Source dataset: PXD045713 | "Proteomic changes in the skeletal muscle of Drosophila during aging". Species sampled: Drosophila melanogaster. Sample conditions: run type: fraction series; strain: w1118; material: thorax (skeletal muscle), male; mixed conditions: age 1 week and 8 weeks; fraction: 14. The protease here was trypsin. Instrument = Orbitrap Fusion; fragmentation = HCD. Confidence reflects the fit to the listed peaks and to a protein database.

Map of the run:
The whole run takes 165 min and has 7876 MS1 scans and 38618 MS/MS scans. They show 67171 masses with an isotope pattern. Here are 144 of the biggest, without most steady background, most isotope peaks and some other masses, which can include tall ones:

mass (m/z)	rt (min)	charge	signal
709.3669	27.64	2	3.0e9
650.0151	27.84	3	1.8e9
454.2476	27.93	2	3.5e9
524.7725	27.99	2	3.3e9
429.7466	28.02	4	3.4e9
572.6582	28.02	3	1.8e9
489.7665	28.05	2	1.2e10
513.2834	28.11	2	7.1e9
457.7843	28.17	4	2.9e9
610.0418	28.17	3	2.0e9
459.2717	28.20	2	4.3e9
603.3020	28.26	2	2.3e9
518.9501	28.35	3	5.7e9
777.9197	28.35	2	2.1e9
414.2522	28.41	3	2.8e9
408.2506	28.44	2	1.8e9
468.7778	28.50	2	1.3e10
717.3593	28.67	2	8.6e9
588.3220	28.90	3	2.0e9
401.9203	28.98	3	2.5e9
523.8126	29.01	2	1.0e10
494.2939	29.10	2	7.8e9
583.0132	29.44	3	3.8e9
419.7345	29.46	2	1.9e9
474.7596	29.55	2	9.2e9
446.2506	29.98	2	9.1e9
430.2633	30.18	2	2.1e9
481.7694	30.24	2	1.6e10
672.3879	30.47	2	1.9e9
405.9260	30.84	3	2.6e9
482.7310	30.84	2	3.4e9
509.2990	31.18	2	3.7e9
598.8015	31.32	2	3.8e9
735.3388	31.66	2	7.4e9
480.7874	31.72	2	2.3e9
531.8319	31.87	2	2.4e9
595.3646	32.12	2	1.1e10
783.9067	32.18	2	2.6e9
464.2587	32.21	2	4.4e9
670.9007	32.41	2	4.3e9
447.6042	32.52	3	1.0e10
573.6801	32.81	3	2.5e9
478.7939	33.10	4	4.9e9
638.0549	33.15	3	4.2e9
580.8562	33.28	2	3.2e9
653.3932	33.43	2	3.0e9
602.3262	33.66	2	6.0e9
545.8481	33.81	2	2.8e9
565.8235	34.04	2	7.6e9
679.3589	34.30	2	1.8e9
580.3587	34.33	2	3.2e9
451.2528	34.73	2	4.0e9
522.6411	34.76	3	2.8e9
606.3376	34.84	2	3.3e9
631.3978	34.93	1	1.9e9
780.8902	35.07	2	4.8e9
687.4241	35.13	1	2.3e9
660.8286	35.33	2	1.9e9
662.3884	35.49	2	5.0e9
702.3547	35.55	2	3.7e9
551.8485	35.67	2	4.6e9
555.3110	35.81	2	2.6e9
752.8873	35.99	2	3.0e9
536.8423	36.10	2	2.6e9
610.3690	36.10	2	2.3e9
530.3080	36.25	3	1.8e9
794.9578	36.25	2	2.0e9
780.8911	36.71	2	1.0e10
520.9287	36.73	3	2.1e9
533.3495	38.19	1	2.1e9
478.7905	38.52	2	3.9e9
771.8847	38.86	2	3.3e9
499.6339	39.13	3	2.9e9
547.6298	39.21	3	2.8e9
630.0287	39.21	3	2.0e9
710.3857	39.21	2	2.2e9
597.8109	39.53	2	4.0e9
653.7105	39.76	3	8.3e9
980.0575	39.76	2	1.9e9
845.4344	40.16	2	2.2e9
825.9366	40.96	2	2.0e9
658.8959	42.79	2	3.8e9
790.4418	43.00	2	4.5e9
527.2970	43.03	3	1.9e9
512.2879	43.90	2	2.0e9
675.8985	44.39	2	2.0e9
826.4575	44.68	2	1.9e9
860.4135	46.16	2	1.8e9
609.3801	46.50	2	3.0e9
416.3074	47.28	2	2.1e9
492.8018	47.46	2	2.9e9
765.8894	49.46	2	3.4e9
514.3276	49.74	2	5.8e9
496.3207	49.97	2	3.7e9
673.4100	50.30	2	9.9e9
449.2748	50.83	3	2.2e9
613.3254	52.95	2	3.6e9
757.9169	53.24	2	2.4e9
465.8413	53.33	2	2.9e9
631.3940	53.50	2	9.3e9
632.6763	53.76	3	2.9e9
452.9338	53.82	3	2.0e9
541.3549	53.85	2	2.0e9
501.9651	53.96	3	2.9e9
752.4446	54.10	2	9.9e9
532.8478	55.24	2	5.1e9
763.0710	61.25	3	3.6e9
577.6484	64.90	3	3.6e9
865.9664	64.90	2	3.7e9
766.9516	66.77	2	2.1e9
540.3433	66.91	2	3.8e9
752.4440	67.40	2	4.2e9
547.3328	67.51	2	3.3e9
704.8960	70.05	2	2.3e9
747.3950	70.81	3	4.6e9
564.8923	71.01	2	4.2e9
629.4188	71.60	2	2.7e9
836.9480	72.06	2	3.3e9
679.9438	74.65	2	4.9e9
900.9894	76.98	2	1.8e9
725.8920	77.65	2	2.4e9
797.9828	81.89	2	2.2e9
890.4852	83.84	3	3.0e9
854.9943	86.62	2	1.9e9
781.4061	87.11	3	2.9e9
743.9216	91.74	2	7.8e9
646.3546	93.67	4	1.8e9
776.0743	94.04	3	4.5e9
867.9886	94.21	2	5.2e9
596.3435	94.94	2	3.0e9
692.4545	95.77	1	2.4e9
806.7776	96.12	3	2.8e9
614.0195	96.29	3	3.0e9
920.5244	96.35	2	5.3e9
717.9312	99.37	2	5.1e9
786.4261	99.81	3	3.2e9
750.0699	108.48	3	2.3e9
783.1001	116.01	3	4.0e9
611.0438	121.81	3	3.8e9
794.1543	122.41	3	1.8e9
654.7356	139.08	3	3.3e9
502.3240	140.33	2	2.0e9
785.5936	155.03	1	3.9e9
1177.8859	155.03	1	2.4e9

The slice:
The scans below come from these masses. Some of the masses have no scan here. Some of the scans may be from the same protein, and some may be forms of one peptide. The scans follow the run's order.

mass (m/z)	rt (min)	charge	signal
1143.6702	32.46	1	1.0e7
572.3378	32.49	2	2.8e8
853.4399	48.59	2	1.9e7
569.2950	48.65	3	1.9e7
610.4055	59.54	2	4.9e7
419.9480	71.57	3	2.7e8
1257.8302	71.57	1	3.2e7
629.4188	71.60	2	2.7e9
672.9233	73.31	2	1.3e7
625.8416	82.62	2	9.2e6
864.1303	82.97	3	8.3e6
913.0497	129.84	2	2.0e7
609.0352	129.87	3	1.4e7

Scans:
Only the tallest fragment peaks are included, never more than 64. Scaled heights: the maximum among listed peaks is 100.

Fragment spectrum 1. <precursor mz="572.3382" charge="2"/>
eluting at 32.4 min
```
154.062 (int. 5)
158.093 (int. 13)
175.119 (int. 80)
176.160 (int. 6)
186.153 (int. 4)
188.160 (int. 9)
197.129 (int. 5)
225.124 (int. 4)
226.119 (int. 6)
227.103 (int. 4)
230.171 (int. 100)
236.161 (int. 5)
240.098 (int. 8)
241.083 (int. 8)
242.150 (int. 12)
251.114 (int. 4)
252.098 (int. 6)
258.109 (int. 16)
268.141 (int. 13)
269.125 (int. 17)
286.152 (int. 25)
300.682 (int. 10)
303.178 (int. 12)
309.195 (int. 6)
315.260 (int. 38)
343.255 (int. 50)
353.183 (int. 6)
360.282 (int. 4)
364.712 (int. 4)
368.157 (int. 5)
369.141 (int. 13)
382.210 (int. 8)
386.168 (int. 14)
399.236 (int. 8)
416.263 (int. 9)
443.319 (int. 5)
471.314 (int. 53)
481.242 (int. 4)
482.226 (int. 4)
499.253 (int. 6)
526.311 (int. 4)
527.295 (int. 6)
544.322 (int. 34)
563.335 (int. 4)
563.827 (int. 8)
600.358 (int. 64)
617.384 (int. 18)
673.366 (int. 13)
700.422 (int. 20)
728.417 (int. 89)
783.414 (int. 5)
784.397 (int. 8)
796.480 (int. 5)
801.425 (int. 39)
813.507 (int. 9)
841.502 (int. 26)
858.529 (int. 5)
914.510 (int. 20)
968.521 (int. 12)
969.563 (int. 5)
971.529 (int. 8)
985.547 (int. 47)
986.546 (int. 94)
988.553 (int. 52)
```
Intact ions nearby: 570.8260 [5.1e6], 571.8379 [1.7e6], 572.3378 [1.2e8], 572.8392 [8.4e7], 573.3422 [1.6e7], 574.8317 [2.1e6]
Candidate peptides:
1. [TMT6plex]-IQEQLQR (0.99)
Protein: SD12752p (CG3950, Q3KN62)
Interpreted peaks: 175.12 = y1, 303.18 = y2, 416.26 = y3, 544.32 = y4, 673.37 = y5, 801.43 = y6, 343.26 = b1, 471.31 = b2, 600.36 = b3, 728.42 = b4, 841.50 = b5, 969.56 = b6, 158.09 = y1-NH3, 286.15 = y2-NH3, 399.24 = y3-NH3, 526.31 = y4-H2O, 527.30 = y4-NH3, 783.41 = y6-H2O, 784.40 = y6-NH3, 315.26 = a1, 443.32 = a2, 700.42 = a4, 813.51 = a5, 563.34 = precursor-H2O^2, 563.83 = precursor-NH3^2, 240.10 = int. QE-H2O, 242.15 = int. QL, 258.11 = int. QE, 368.16 = int. QEQ-H2O, 386.17 = int. QEQ, 499.25 = int. QEQL, 230.17 = whole tag

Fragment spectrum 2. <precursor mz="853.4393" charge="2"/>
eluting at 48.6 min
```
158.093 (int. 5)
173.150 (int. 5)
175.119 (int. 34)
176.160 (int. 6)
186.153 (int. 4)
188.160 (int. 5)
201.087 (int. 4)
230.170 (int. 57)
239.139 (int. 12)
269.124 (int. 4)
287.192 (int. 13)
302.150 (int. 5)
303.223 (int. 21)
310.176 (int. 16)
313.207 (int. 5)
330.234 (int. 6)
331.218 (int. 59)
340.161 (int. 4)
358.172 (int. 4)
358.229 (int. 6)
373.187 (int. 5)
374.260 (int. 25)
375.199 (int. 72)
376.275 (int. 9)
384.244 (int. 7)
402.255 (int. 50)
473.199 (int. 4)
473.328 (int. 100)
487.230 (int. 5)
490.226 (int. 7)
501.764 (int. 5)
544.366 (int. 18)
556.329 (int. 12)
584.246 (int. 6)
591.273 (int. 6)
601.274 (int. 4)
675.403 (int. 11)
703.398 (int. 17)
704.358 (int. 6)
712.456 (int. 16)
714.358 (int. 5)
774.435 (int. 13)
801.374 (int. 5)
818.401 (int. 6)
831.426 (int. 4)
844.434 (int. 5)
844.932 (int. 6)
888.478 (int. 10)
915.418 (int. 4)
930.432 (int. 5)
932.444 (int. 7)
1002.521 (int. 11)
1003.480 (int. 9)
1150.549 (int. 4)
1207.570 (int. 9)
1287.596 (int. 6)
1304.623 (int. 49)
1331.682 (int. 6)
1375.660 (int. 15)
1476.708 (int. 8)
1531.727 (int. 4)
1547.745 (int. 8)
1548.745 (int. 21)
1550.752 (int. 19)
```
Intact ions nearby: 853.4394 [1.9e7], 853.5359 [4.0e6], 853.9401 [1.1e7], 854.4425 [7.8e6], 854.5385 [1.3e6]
Candidate peptides:
1. [TMT6plex]-TAPGFANNLTDAER (0.99)
Protein: Drebrin-like protein (Abp1, Q9VU84)
Interpreted peaks: 175.12 = y1, 375.20 = y3, 490.23 = y4, 591.27 = y5, 704.36 = y6, 818.40 = y7, 932.44 = y8, 1003.48 = y9, 1150.55 = y10, 1207.57 = y11, 1304.62 = y12, 1375.66 = y13, 331.22 = b1, 402.26 = b2, 556.33 = b4, 703.40 = b5, 774.44 = b6, 888.48 = b7, 1002.52 = b8, 1331.68 = b11, 158.09 = y1-NH3, 358.17 = y3-NH3, 473.20 = y4-NH3, 801.37 = y7-NH3, 915.42 = y8-NH3, 1287.60 = y12-NH3, 384.24 = b2-H2O, 303.22 = a1, 374.26 = a2, 675.40 = a5, 844.43 = precursor-H2O^2, 844.93 = precursor-NH3^2, 201.09 = int. AE, 302.15 = int. PGF, 373.19 = int. APGF, 487.23 = int. PGFAN, 601.27 = int. PGFANN, 230.17 = whole tag

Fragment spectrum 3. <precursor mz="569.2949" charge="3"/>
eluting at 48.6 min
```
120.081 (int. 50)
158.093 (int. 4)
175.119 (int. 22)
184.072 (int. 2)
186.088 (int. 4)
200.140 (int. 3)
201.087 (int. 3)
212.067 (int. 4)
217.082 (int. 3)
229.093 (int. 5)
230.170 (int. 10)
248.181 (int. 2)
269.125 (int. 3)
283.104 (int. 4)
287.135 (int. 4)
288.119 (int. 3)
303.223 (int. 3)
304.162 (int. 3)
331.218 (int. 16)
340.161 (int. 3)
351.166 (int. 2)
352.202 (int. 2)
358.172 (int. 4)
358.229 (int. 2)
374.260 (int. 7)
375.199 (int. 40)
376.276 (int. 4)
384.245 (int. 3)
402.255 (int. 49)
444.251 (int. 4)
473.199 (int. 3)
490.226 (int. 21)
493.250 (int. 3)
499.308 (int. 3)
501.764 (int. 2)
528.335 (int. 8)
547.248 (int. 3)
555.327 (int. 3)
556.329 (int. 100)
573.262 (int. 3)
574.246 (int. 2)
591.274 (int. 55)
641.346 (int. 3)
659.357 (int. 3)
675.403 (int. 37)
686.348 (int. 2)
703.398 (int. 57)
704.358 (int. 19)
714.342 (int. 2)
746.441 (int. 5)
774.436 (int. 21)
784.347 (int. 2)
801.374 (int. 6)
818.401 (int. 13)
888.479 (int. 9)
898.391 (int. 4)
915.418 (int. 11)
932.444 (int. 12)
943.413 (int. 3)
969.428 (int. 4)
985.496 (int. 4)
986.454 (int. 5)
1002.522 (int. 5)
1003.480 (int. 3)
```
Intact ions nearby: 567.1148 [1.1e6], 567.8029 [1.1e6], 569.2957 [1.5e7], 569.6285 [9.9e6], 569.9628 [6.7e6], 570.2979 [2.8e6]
The same neutral mass as scan 2, in a different charge state and at about the same time. Recurring here: scan 2's y1, y3, y4, y5, y6, y7, y8 and y9.
Candidate peptides:
1. [TMT6plex]-TAPGFANNLTDAER (0.99)
Protein: Drebrin-like protein (Abp1, Q9VU84)
Interpreted peaks: 175.12 = y1, 304.16 = y2, 375.20 = y3, 490.23 = y4, 591.27 = y5, 704.36 = y6, 818.40 = y7, 932.44 = y8, 1003.48 = y9, 331.22 = b1, 402.26 = b2, 499.31 = b3, 556.33 = b4, 703.40 = b5, 774.44 = b6, 888.48 = b7, 1002.52 = b8, 158.09 = y1-NH3, 287.14 = y2-NH3, 358.17 = y3-NH3, 473.20 = y4-NH3, 573.26 = y5-H2O, 574.25 = y5-NH3, 686.35 = y6-H2O, 801.37 = y7-NH3, 915.42 = y8-NH3, 986.45 = y9-NH3, 384.25 = b2-H2O, 985.50 = b8-NH3, 303.22 = a1, 374.26 = a2, 528.34 = a4, 675.40 = a5, 746.44 = a6, 186.09 = int. AN, 201.09 = int. AE, 217.08 = int. TD, 229.09 = int. NN, 288.12 = int. TDA, 120.08 = Imm-F, 230.17 = whole tag

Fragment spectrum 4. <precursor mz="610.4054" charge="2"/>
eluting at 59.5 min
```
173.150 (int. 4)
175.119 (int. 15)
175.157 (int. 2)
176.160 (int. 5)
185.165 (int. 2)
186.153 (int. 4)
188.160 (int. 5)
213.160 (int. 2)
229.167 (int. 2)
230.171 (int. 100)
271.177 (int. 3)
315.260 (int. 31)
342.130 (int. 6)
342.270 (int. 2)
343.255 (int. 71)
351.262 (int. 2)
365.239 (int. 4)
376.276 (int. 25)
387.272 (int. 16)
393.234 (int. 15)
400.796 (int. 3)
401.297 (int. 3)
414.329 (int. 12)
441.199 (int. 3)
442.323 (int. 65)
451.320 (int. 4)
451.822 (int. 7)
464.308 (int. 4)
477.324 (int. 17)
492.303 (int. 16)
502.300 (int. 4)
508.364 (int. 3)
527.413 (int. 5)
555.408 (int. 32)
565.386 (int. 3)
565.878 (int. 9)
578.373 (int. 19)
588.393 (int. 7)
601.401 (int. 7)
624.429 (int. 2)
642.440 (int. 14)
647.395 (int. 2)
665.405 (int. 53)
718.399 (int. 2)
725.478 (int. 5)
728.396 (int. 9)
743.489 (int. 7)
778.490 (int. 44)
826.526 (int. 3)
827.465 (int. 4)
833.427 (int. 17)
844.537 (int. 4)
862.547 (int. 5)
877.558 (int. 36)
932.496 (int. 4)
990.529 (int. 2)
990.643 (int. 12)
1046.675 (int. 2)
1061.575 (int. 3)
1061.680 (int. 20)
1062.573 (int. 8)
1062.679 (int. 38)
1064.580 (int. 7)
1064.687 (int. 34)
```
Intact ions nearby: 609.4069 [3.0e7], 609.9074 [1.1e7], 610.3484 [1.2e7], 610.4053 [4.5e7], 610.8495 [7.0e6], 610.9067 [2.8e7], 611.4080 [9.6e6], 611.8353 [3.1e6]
Candidate peptides:
1. [TMT6plex]-LVISTTK[TMT6plex] (0.80)
2. [TMT6plex]-IVISTTK[TMT6plex] (0.15)
Leucine and isoleucine cannot be told apart here.
Protein: Drebrin-like protein (Abp1, Q9VU84)
Interpreted peaks, taking the likeliest candidate: 376.28 = y1, 477.32 = y2, 578.37 = y3, 665.41 = y4, 778.49 = y5, 877.56 = y6, 343.26 = b1, 442.32 = b2, 555.41 = b3, 642.44 = b4, 743.49 = b5, 844.54 = b6, 647.40 = y4-H2O, 624.43 = b4-H2O, 725.48 = b5-H2O, 826.53 = b6-H2O, 315.26 = a1, 414.33 = a2, 527.41 = a3, 601.40 = precursor-H2O^2, 185.17 = int. VI-CO, 213.16 = int. VI, 230.17 = whole tag
Likely interfering peptide: [TMT6plex]-YVPEDVLR, 2+, precursor 610.35. Ions: 175.12 = y1, 387.27 = y3, 492.30 = b2, 502.30 = y4, 718.40 = b4, 728.40 = y6, 827.47 = y7, 833.43 = b5, 932.50 = b6

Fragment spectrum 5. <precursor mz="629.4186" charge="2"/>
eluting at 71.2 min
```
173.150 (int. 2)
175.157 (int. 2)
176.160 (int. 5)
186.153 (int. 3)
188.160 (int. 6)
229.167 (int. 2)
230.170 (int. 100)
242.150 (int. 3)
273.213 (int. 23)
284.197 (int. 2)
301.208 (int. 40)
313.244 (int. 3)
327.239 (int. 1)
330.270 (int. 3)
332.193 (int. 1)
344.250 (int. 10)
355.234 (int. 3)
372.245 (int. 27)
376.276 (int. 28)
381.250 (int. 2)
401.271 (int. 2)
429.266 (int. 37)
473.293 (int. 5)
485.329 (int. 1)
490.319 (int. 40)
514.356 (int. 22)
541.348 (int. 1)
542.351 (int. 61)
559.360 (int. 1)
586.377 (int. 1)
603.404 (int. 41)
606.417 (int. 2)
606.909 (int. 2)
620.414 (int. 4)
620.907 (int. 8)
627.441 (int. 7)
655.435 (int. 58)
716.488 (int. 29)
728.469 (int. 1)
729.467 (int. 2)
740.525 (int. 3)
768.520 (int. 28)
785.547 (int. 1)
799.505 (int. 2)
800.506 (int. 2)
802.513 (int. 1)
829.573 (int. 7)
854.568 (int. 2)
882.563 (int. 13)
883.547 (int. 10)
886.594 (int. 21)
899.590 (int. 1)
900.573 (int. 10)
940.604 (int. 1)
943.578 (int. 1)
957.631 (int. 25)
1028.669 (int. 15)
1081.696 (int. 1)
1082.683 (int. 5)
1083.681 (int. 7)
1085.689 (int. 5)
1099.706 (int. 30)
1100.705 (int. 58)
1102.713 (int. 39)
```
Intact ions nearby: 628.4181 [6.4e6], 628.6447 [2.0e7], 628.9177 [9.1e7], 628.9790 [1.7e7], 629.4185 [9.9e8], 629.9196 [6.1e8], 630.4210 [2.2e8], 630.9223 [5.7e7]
Candidate peptides:
1. [TMT6plex]-AAGLLLNK[TMT6plex] (0.99)
Protein: Phosphoglycerate kinase (Pgk, Q01604)
Interpreted peaks: 376.28 = y1, 490.32 = y2, 603.40 = y3, 716.49 = y4, 829.57 = y5, 886.59 = y6, 957.63 = y7, 301.21 = b1, 372.25 = b2, 429.27 = b3, 542.35 = b4, 655.44 = b5, 768.52 = b6, 882.56 = b7, 473.29 = y2-NH3, 586.38 = y3-NH3, 940.60 = y7-NH3, 273.21 = a1, 344.25 = a2, 401.27 = a3, 514.36 = a4, 627.44 = a5, 740.53 = a6, 854.57 = a7, 620.41 = precursor-H2O^2, 620.91 = precursor-NH3^2, 242.15 = int. AGL, 284.20 = int. GLL, 355.23 = int. AGLL, 230.17 = whole tag

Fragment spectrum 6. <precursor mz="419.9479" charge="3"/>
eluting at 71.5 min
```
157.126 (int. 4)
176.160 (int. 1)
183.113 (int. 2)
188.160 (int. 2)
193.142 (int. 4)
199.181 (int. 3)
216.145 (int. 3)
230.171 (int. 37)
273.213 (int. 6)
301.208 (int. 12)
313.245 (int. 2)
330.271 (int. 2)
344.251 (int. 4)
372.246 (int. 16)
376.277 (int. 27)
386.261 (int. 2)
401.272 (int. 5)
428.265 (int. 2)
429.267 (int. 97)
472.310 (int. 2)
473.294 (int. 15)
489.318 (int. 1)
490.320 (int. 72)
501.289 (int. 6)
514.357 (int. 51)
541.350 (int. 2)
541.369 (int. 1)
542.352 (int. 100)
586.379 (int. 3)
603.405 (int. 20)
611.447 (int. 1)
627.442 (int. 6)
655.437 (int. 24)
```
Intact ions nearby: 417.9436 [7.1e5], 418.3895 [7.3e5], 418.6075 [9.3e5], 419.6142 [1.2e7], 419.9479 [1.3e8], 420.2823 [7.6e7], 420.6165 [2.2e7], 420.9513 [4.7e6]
Same neutral mass as scan 5, in a different charge state and at about the same time. Recurring here: that scan's b1, b2, b3, b4, b5, y1, y2 and y3.
Candidate peptides:
1. [TMT6plex]-AAGLLLNK[TMT6plex] (0.99)
Protein: Phosphoglycerate kinase (Pgk, Q01604)
Interpreted peaks: 376.28 = y1, 490.32 = y2, 603.41 = y3, 301.21 = b1, 372.25 = b2, 429.27 = b3, 542.35 = b4, 655.44 = b5, 472.31 = y2-H2O, 473.29 = y2-NH3, 586.38 = y3-NH3, 273.21 = a1, 344.25 = a2, 401.27 = a3, 514.36 = a4, 627.44 = a5, 230.17 = whole tag

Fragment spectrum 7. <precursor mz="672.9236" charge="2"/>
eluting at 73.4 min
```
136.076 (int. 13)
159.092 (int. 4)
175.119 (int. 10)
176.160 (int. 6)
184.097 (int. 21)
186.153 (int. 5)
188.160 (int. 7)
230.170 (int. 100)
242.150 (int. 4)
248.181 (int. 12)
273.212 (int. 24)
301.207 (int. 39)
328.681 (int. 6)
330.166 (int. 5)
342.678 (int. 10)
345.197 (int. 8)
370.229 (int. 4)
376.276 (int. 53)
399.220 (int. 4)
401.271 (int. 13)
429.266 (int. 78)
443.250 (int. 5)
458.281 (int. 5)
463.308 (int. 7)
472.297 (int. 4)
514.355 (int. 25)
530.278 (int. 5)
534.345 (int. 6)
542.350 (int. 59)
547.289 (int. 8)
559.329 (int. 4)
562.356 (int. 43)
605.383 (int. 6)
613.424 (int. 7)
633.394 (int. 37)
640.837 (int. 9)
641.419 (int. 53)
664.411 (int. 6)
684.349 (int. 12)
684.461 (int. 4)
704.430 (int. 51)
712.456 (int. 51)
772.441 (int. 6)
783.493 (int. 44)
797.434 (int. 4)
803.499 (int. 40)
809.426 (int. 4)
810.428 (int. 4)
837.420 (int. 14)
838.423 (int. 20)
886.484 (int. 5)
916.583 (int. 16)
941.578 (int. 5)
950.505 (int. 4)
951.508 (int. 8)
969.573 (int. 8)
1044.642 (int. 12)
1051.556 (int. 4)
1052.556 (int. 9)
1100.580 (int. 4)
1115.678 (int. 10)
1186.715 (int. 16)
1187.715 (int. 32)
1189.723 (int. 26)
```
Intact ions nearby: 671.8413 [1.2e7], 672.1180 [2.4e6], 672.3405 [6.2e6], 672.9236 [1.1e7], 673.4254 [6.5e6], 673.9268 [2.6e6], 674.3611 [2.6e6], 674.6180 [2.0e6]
Candidate peptides:
1. [TMT6plex]-AQIVAAWK[TMT6plex] (0.99)
Protein: Drebrin-like protein (Abp1, Q9VU84)
Interpreted peaks: 376.28 = y1, 562.36 = y2, 633.39 = y3, 704.43 = y4, 803.50 = y5, 916.58 = y6, 1044.64 = y7, 301.21 = b1, 429.27 = b2, 542.35 = b3, 641.42 = b4, 712.46 = b5, 783.49 = b6, 969.57 = b7, 273.21 = a1, 401.27 = a2, 514.36 = a3, 613.42 = a4, 684.46 = a5, 941.58 = a7, 664.41 = precursor-NH3^2, 242.15 = int. QI, 159.09 = Imm-W, 230.17 = whole tag

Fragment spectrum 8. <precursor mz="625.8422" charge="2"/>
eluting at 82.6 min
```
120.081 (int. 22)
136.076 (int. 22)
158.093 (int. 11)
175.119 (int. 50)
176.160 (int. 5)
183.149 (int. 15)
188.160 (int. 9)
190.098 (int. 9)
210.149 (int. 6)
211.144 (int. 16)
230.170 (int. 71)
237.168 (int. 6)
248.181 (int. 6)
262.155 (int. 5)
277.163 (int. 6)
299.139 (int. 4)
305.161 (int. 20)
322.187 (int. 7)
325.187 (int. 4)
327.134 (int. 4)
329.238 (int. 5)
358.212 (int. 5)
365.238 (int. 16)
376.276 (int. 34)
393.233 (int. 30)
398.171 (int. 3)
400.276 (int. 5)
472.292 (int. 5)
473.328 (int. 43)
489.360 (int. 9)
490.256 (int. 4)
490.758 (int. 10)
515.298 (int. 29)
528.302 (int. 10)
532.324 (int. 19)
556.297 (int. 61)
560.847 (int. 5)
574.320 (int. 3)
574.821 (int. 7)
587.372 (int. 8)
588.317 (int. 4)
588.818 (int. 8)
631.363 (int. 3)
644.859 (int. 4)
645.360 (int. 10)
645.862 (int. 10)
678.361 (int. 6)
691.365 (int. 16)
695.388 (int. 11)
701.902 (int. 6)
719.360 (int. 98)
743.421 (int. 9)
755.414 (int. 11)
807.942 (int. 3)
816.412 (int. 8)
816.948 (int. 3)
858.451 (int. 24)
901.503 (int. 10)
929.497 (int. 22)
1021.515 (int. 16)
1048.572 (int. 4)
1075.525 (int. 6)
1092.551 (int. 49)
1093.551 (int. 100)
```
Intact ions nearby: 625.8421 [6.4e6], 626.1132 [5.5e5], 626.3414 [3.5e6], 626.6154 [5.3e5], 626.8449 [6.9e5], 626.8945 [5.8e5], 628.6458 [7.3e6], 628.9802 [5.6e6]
Candidate peptides:
1. [TMT6plex]-YYYPLFR (0.99)
Protein: Glutathione S-transferase D2 (GstD2, Q9VG98)
Interpreted peaks: 175.12 = y1, 322.19 = y2, 532.32 = y4, 695.39 = y5, 858.45 = y6, 393.23 = b1, 556.30 = b2, 719.36 = b3, 816.41 = b4, 929.50 = b5, 158.09 = y1-NH3, 305.16 = y2-NH3, 515.30 = y4-NH3, 678.36 = y5-NH3, 365.24 = a1, 528.30 = a2, 691.37 = a3, 901.50 = a5, 183.15 = int. PL-CO, 211.14 = int. PL, 299.14 = int. YY-CO, 327.13 = int. YY, 358.21 = int. PLF, 120.08 = Imm-F, 136.08 = Imm-Y, 230.17 = whole tag

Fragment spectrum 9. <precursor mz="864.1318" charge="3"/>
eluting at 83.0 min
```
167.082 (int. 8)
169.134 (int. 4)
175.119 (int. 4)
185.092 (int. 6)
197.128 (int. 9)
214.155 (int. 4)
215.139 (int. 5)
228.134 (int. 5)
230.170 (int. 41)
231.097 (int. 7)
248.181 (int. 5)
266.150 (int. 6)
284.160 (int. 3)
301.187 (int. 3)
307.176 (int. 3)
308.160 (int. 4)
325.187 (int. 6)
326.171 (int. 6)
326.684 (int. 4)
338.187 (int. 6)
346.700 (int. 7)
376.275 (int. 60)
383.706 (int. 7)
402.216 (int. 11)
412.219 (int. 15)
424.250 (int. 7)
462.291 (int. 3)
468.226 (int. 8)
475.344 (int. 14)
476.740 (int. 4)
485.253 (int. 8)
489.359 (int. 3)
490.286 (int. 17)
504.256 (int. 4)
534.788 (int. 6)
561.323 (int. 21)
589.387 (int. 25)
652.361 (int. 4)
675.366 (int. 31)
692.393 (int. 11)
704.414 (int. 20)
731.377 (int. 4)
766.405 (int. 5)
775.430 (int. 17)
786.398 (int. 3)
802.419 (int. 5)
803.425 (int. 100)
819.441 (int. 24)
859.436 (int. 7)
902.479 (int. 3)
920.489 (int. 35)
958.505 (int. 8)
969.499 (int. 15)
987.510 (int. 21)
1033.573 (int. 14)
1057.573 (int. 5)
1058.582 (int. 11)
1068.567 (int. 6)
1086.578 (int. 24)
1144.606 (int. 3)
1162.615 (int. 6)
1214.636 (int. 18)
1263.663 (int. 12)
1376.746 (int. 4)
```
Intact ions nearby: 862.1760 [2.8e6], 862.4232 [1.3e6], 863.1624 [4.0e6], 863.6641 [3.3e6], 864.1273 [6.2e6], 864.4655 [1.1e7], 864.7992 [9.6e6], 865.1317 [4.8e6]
Candidate peptides:
1. [TMT6plex]-PYANQPSVQITELTDDNVK[TMT6plex] (0.99)
Protein: DNA-directed RNA polymerase II subunit RPB3 (Polr2C, O97183)
Interpreted peaks: 376.28 = y1, 475.34 = y2, 589.39 = y3, 704.41 = y4, 819.44 = y5, 920.49 = y6, 1033.57 = y7, 1162.62 = y8, 1263.66 = y9, 1376.75 = y10, 958.51 = y15^2, 490.29 = b2, 561.32 = b3, 675.37 = b4, 803.43 = b5, 987.51 = b7, 1086.58 = b8, 1214.64 = b9, 802.42 = y5-NH3, 902.48 = y6-H2O, 1144.61 = y8-H2O, 786.40 = b5-NH3, 969.50 = b7-H2O, 1068.57 = b8-H2O, 462.29 = a2, 775.43 = a5, 1058.58 = a8, 167.08 = int. PS-H2O, 185.09 = int. PS, 197.13 = int. IT-H2O, 215.14 = int. IT, 228.13 = int. VQ, 231.10 = int. TE, 266.15 = int. PSV-H2O, 284.16 = int. PSV, 412.22 = int. QPSV, 230.17 = whole tag

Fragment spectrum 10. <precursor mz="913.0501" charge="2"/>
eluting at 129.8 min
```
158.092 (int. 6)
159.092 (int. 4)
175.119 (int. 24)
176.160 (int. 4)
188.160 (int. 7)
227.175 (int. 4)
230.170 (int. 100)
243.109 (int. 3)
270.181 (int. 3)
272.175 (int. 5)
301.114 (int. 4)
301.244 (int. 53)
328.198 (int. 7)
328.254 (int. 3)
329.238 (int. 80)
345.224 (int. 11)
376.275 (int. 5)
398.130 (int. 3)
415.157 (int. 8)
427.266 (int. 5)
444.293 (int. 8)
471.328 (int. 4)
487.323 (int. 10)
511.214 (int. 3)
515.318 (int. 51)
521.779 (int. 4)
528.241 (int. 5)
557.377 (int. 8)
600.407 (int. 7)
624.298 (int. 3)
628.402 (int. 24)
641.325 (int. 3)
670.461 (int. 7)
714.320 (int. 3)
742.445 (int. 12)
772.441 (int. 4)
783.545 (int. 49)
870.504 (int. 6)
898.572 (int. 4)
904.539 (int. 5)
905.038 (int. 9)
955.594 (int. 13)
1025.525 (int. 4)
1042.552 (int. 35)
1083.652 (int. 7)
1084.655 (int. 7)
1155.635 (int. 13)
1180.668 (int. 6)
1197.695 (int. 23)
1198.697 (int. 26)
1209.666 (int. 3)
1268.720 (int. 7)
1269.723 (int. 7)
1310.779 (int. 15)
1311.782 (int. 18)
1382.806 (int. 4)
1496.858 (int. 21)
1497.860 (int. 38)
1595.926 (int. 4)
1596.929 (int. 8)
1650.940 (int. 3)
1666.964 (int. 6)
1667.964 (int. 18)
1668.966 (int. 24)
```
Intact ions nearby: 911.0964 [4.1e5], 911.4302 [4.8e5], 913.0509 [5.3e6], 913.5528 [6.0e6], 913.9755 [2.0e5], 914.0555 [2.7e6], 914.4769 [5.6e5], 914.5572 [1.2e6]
Candidate peptides:
1. [TMT6plex]-VWINQGDIILVGLR (0.99)
Protein: Eukaryotic translation initiation factor 4C (eIF1A, Q9VEA1)
Interpreted peaks: 175.12 = y1, 345.22 = y3, 444.29 = y4, 557.38 = y5, 670.46 = y6, 783.55 = y7, 898.57 = y8, 955.59 = y9, 1083.65 = y10, 1197.70 = y11, 1310.78 = y12, 1496.86 = y13, 329.24 = b1, 515.32 = b2, 628.40 = b3, 742.45 = b4, 870.50 = b5, 1042.55 = b7, 1155.64 = b8, 1268.72 = b9, 158.09 = y1-NH3, 328.20 = y3-NH3, 427.27 = y4-NH3, 1180.67 = y11-NH3, 1025.53 = b7-NH3, 301.24 = a1, 487.32 = a2, 600.41 = a3, 904.54 = precursor-NH3^2, 227.18 = int. II, 243.11 = int. NQ, 270.18 = int. LVG, 301.11 = int. QGD, 415.16 = int. NQGD, 159.09 = Imm-W, 230.17 = whole tag, 905.04 = precursor-NH3^2+i, 1084.66 = y10+i, 1198.70 = y11+i, 1269.72 = b9+i, 1311.78 = y12+i

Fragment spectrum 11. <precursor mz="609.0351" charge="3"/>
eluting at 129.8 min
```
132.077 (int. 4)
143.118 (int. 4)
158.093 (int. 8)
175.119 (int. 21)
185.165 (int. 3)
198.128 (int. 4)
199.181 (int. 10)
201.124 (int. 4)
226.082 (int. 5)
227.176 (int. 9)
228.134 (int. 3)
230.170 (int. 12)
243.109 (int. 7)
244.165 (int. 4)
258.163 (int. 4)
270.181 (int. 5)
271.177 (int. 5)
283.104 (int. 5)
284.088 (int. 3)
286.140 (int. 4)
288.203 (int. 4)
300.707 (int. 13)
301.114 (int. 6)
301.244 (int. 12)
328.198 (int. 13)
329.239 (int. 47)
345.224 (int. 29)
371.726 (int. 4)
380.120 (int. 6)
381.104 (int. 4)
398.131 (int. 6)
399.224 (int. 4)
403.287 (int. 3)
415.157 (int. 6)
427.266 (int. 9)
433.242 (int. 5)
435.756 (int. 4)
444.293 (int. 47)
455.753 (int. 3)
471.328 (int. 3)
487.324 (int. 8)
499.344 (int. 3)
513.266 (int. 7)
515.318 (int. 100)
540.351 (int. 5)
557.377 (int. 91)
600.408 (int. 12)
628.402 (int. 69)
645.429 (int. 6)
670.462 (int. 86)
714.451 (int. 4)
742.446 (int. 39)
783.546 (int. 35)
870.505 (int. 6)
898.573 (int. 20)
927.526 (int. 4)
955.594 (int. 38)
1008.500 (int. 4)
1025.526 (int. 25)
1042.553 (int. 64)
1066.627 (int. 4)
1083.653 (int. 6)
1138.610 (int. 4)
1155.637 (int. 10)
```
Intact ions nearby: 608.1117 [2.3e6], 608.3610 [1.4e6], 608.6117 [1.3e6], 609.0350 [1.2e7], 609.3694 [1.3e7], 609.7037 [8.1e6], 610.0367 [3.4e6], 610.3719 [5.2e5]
Same neutral mass as scan 10, at another charge and at about the same time. The peaks in common include that scan's y3, y4, y5, y6, y7, y8, y9 and y10.
Candidate peptides:
1. [TMT6plex]-VWINQGDIILVGLR (0.99)
Protein: Eukaryotic translation initiation factor 4C (eIF1A, Q9VEA1)
Interpreted peaks: 175.12 = y1, 288.20 = y2, 345.22 = y3, 444.29 = y4, 557.38 = y5, 670.46 = y6, 783.55 = y7, 898.57 = y8, 955.59 = y9, 1083.65 = y10, 329.24 = b1, 515.32 = b2, 628.40 = b3, 742.45 = b4, 870.51 = b5, 927.53 = b6, 1042.55 = b7, 1155.64 = b8, 158.09 = y1-NH3, 271.18 = y2-NH3, 328.20 = y3-NH3, 427.27 = y4-NH3, 540.35 = y5-NH3, 1066.63 = y10-NH3, 1025.53 = b7-NH3, 1138.61 = b8-NH3, 301.24 = a1, 487.32 = a2, 600.41 = a3, 714.45 = a4, 199.18 = int. II-CO, 227.18 = int. II, 228.13 = int. IN, 243.11 = int. NQ, 270.18 = int. LVG, 286.14 = int. GDI, 301.11 = int. QGD, 399.22 = int. GDII, 415.16 = int. NQGD, 230.17 = whole tag

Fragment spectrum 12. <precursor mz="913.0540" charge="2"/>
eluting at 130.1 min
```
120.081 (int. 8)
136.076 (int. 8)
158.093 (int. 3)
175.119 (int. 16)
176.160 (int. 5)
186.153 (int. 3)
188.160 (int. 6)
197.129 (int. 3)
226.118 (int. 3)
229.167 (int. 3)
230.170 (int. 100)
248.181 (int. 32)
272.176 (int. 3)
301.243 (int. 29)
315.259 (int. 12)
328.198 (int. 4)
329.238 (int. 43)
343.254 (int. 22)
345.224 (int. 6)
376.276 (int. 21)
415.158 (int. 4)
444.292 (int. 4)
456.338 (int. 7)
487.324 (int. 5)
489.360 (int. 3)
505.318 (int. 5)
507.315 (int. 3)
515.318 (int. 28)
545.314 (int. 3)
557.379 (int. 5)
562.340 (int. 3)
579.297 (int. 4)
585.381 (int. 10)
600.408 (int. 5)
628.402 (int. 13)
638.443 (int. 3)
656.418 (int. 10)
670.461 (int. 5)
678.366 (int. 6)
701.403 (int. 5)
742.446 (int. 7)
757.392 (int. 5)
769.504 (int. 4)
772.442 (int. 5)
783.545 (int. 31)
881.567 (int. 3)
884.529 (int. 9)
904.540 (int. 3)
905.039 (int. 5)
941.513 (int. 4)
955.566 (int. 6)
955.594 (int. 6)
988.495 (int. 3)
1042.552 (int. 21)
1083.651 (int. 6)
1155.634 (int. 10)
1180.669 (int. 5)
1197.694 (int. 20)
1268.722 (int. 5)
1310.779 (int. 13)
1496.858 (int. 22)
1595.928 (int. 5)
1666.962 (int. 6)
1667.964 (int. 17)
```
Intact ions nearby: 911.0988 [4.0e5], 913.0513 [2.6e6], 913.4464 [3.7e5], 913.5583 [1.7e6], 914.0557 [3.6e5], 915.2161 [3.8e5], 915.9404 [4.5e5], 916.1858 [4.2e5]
Same precursor as scan 10 and at about the same time. The peaks in common include that scan's y5, y6, y7, y9, y10, y11, y12 and y13.
Candidate peptides:
1. [TMT6plex]-VWINQGDIILVGLR (0.90)
Protein: Eukaryotic translation initiation factor 4C (eIF1A, Q9VEA1)
Interpreted peaks: 175.12 = y1, 345.22 = y3, 444.29 = y4, 557.38 = y5, 670.46 = y6, 783.55 = y7, 955.59 = y9, 1083.65 = y10, 1197.69 = y11, 1310.78 = y12, 1496.86 = y13, 329.24 = b1, 515.32 = b2, 628.40 = b3, 742.45 = b4, 1042.55 = b7, 1155.63 = b8, 1268.72 = b9, 158.09 = y1-NH3, 328.20 = y3-NH3, 1180.67 = y11-NH3, 301.24 = a1, 487.32 = a2, 600.41 = a3, 904.54 = precursor-NH3^2, 415.16 = int. NQGD, 230.17 = whole tag, 905.04 = precursor-NH3^2+i

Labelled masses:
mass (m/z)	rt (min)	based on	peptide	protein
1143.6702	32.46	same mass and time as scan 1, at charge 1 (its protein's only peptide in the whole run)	[TMT6plex]-IQEQLQR	SD12752p (Q3KN62) (rests on one peptide)
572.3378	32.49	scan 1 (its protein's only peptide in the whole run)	[TMT6plex]-IQEQLQR	SD12752p (Q3KN62) (rests on one peptide)
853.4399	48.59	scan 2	[TMT6plex]-TAPGFANNLTDAER	Abp1
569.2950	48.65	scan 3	[TMT6plex]-TAPGFANNLTDAER	Abp1
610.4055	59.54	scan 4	[TMT6plex]-LVISTTK[TMT6plex] (I or L uncertain)	Abp1
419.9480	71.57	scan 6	[TMT6plex]-AAGLLLNK[TMT6plex]	Pgk
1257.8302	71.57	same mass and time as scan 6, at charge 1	[TMT6plex]-AAGLLLNK[TMT6plex]	Pgk
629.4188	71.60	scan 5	[TMT6plex]-AAGLLLNK[TMT6plex]	Pgk
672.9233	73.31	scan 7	[TMT6plex]-AQIVAAWK[TMT6plex]	Abp1
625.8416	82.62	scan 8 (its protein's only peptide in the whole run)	[TMT6plex]-YYYPLFR	GstD2 (rests on one peptide)
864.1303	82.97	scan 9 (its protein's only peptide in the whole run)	[TMT6plex]-PYANQPSVQITELTDDNVK[TMT6plex]	Polr2C (rests on one peptide)
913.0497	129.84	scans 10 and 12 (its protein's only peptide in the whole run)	[TMT6plex]-VWINQGDIILVGLR	eIF1A (rests on one peptide)
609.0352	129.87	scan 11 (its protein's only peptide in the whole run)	[TMT6plex]-VWINQGDIILVGLR	eIF1A (rests on one peptide)

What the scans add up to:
- Scans 2, 3, 4 and 7: 3 peptides of Drebrin-like protein (Abp1, Q9VU84). These scans cover residues 10-17, 220-226 and 246-259 of its 531 residues.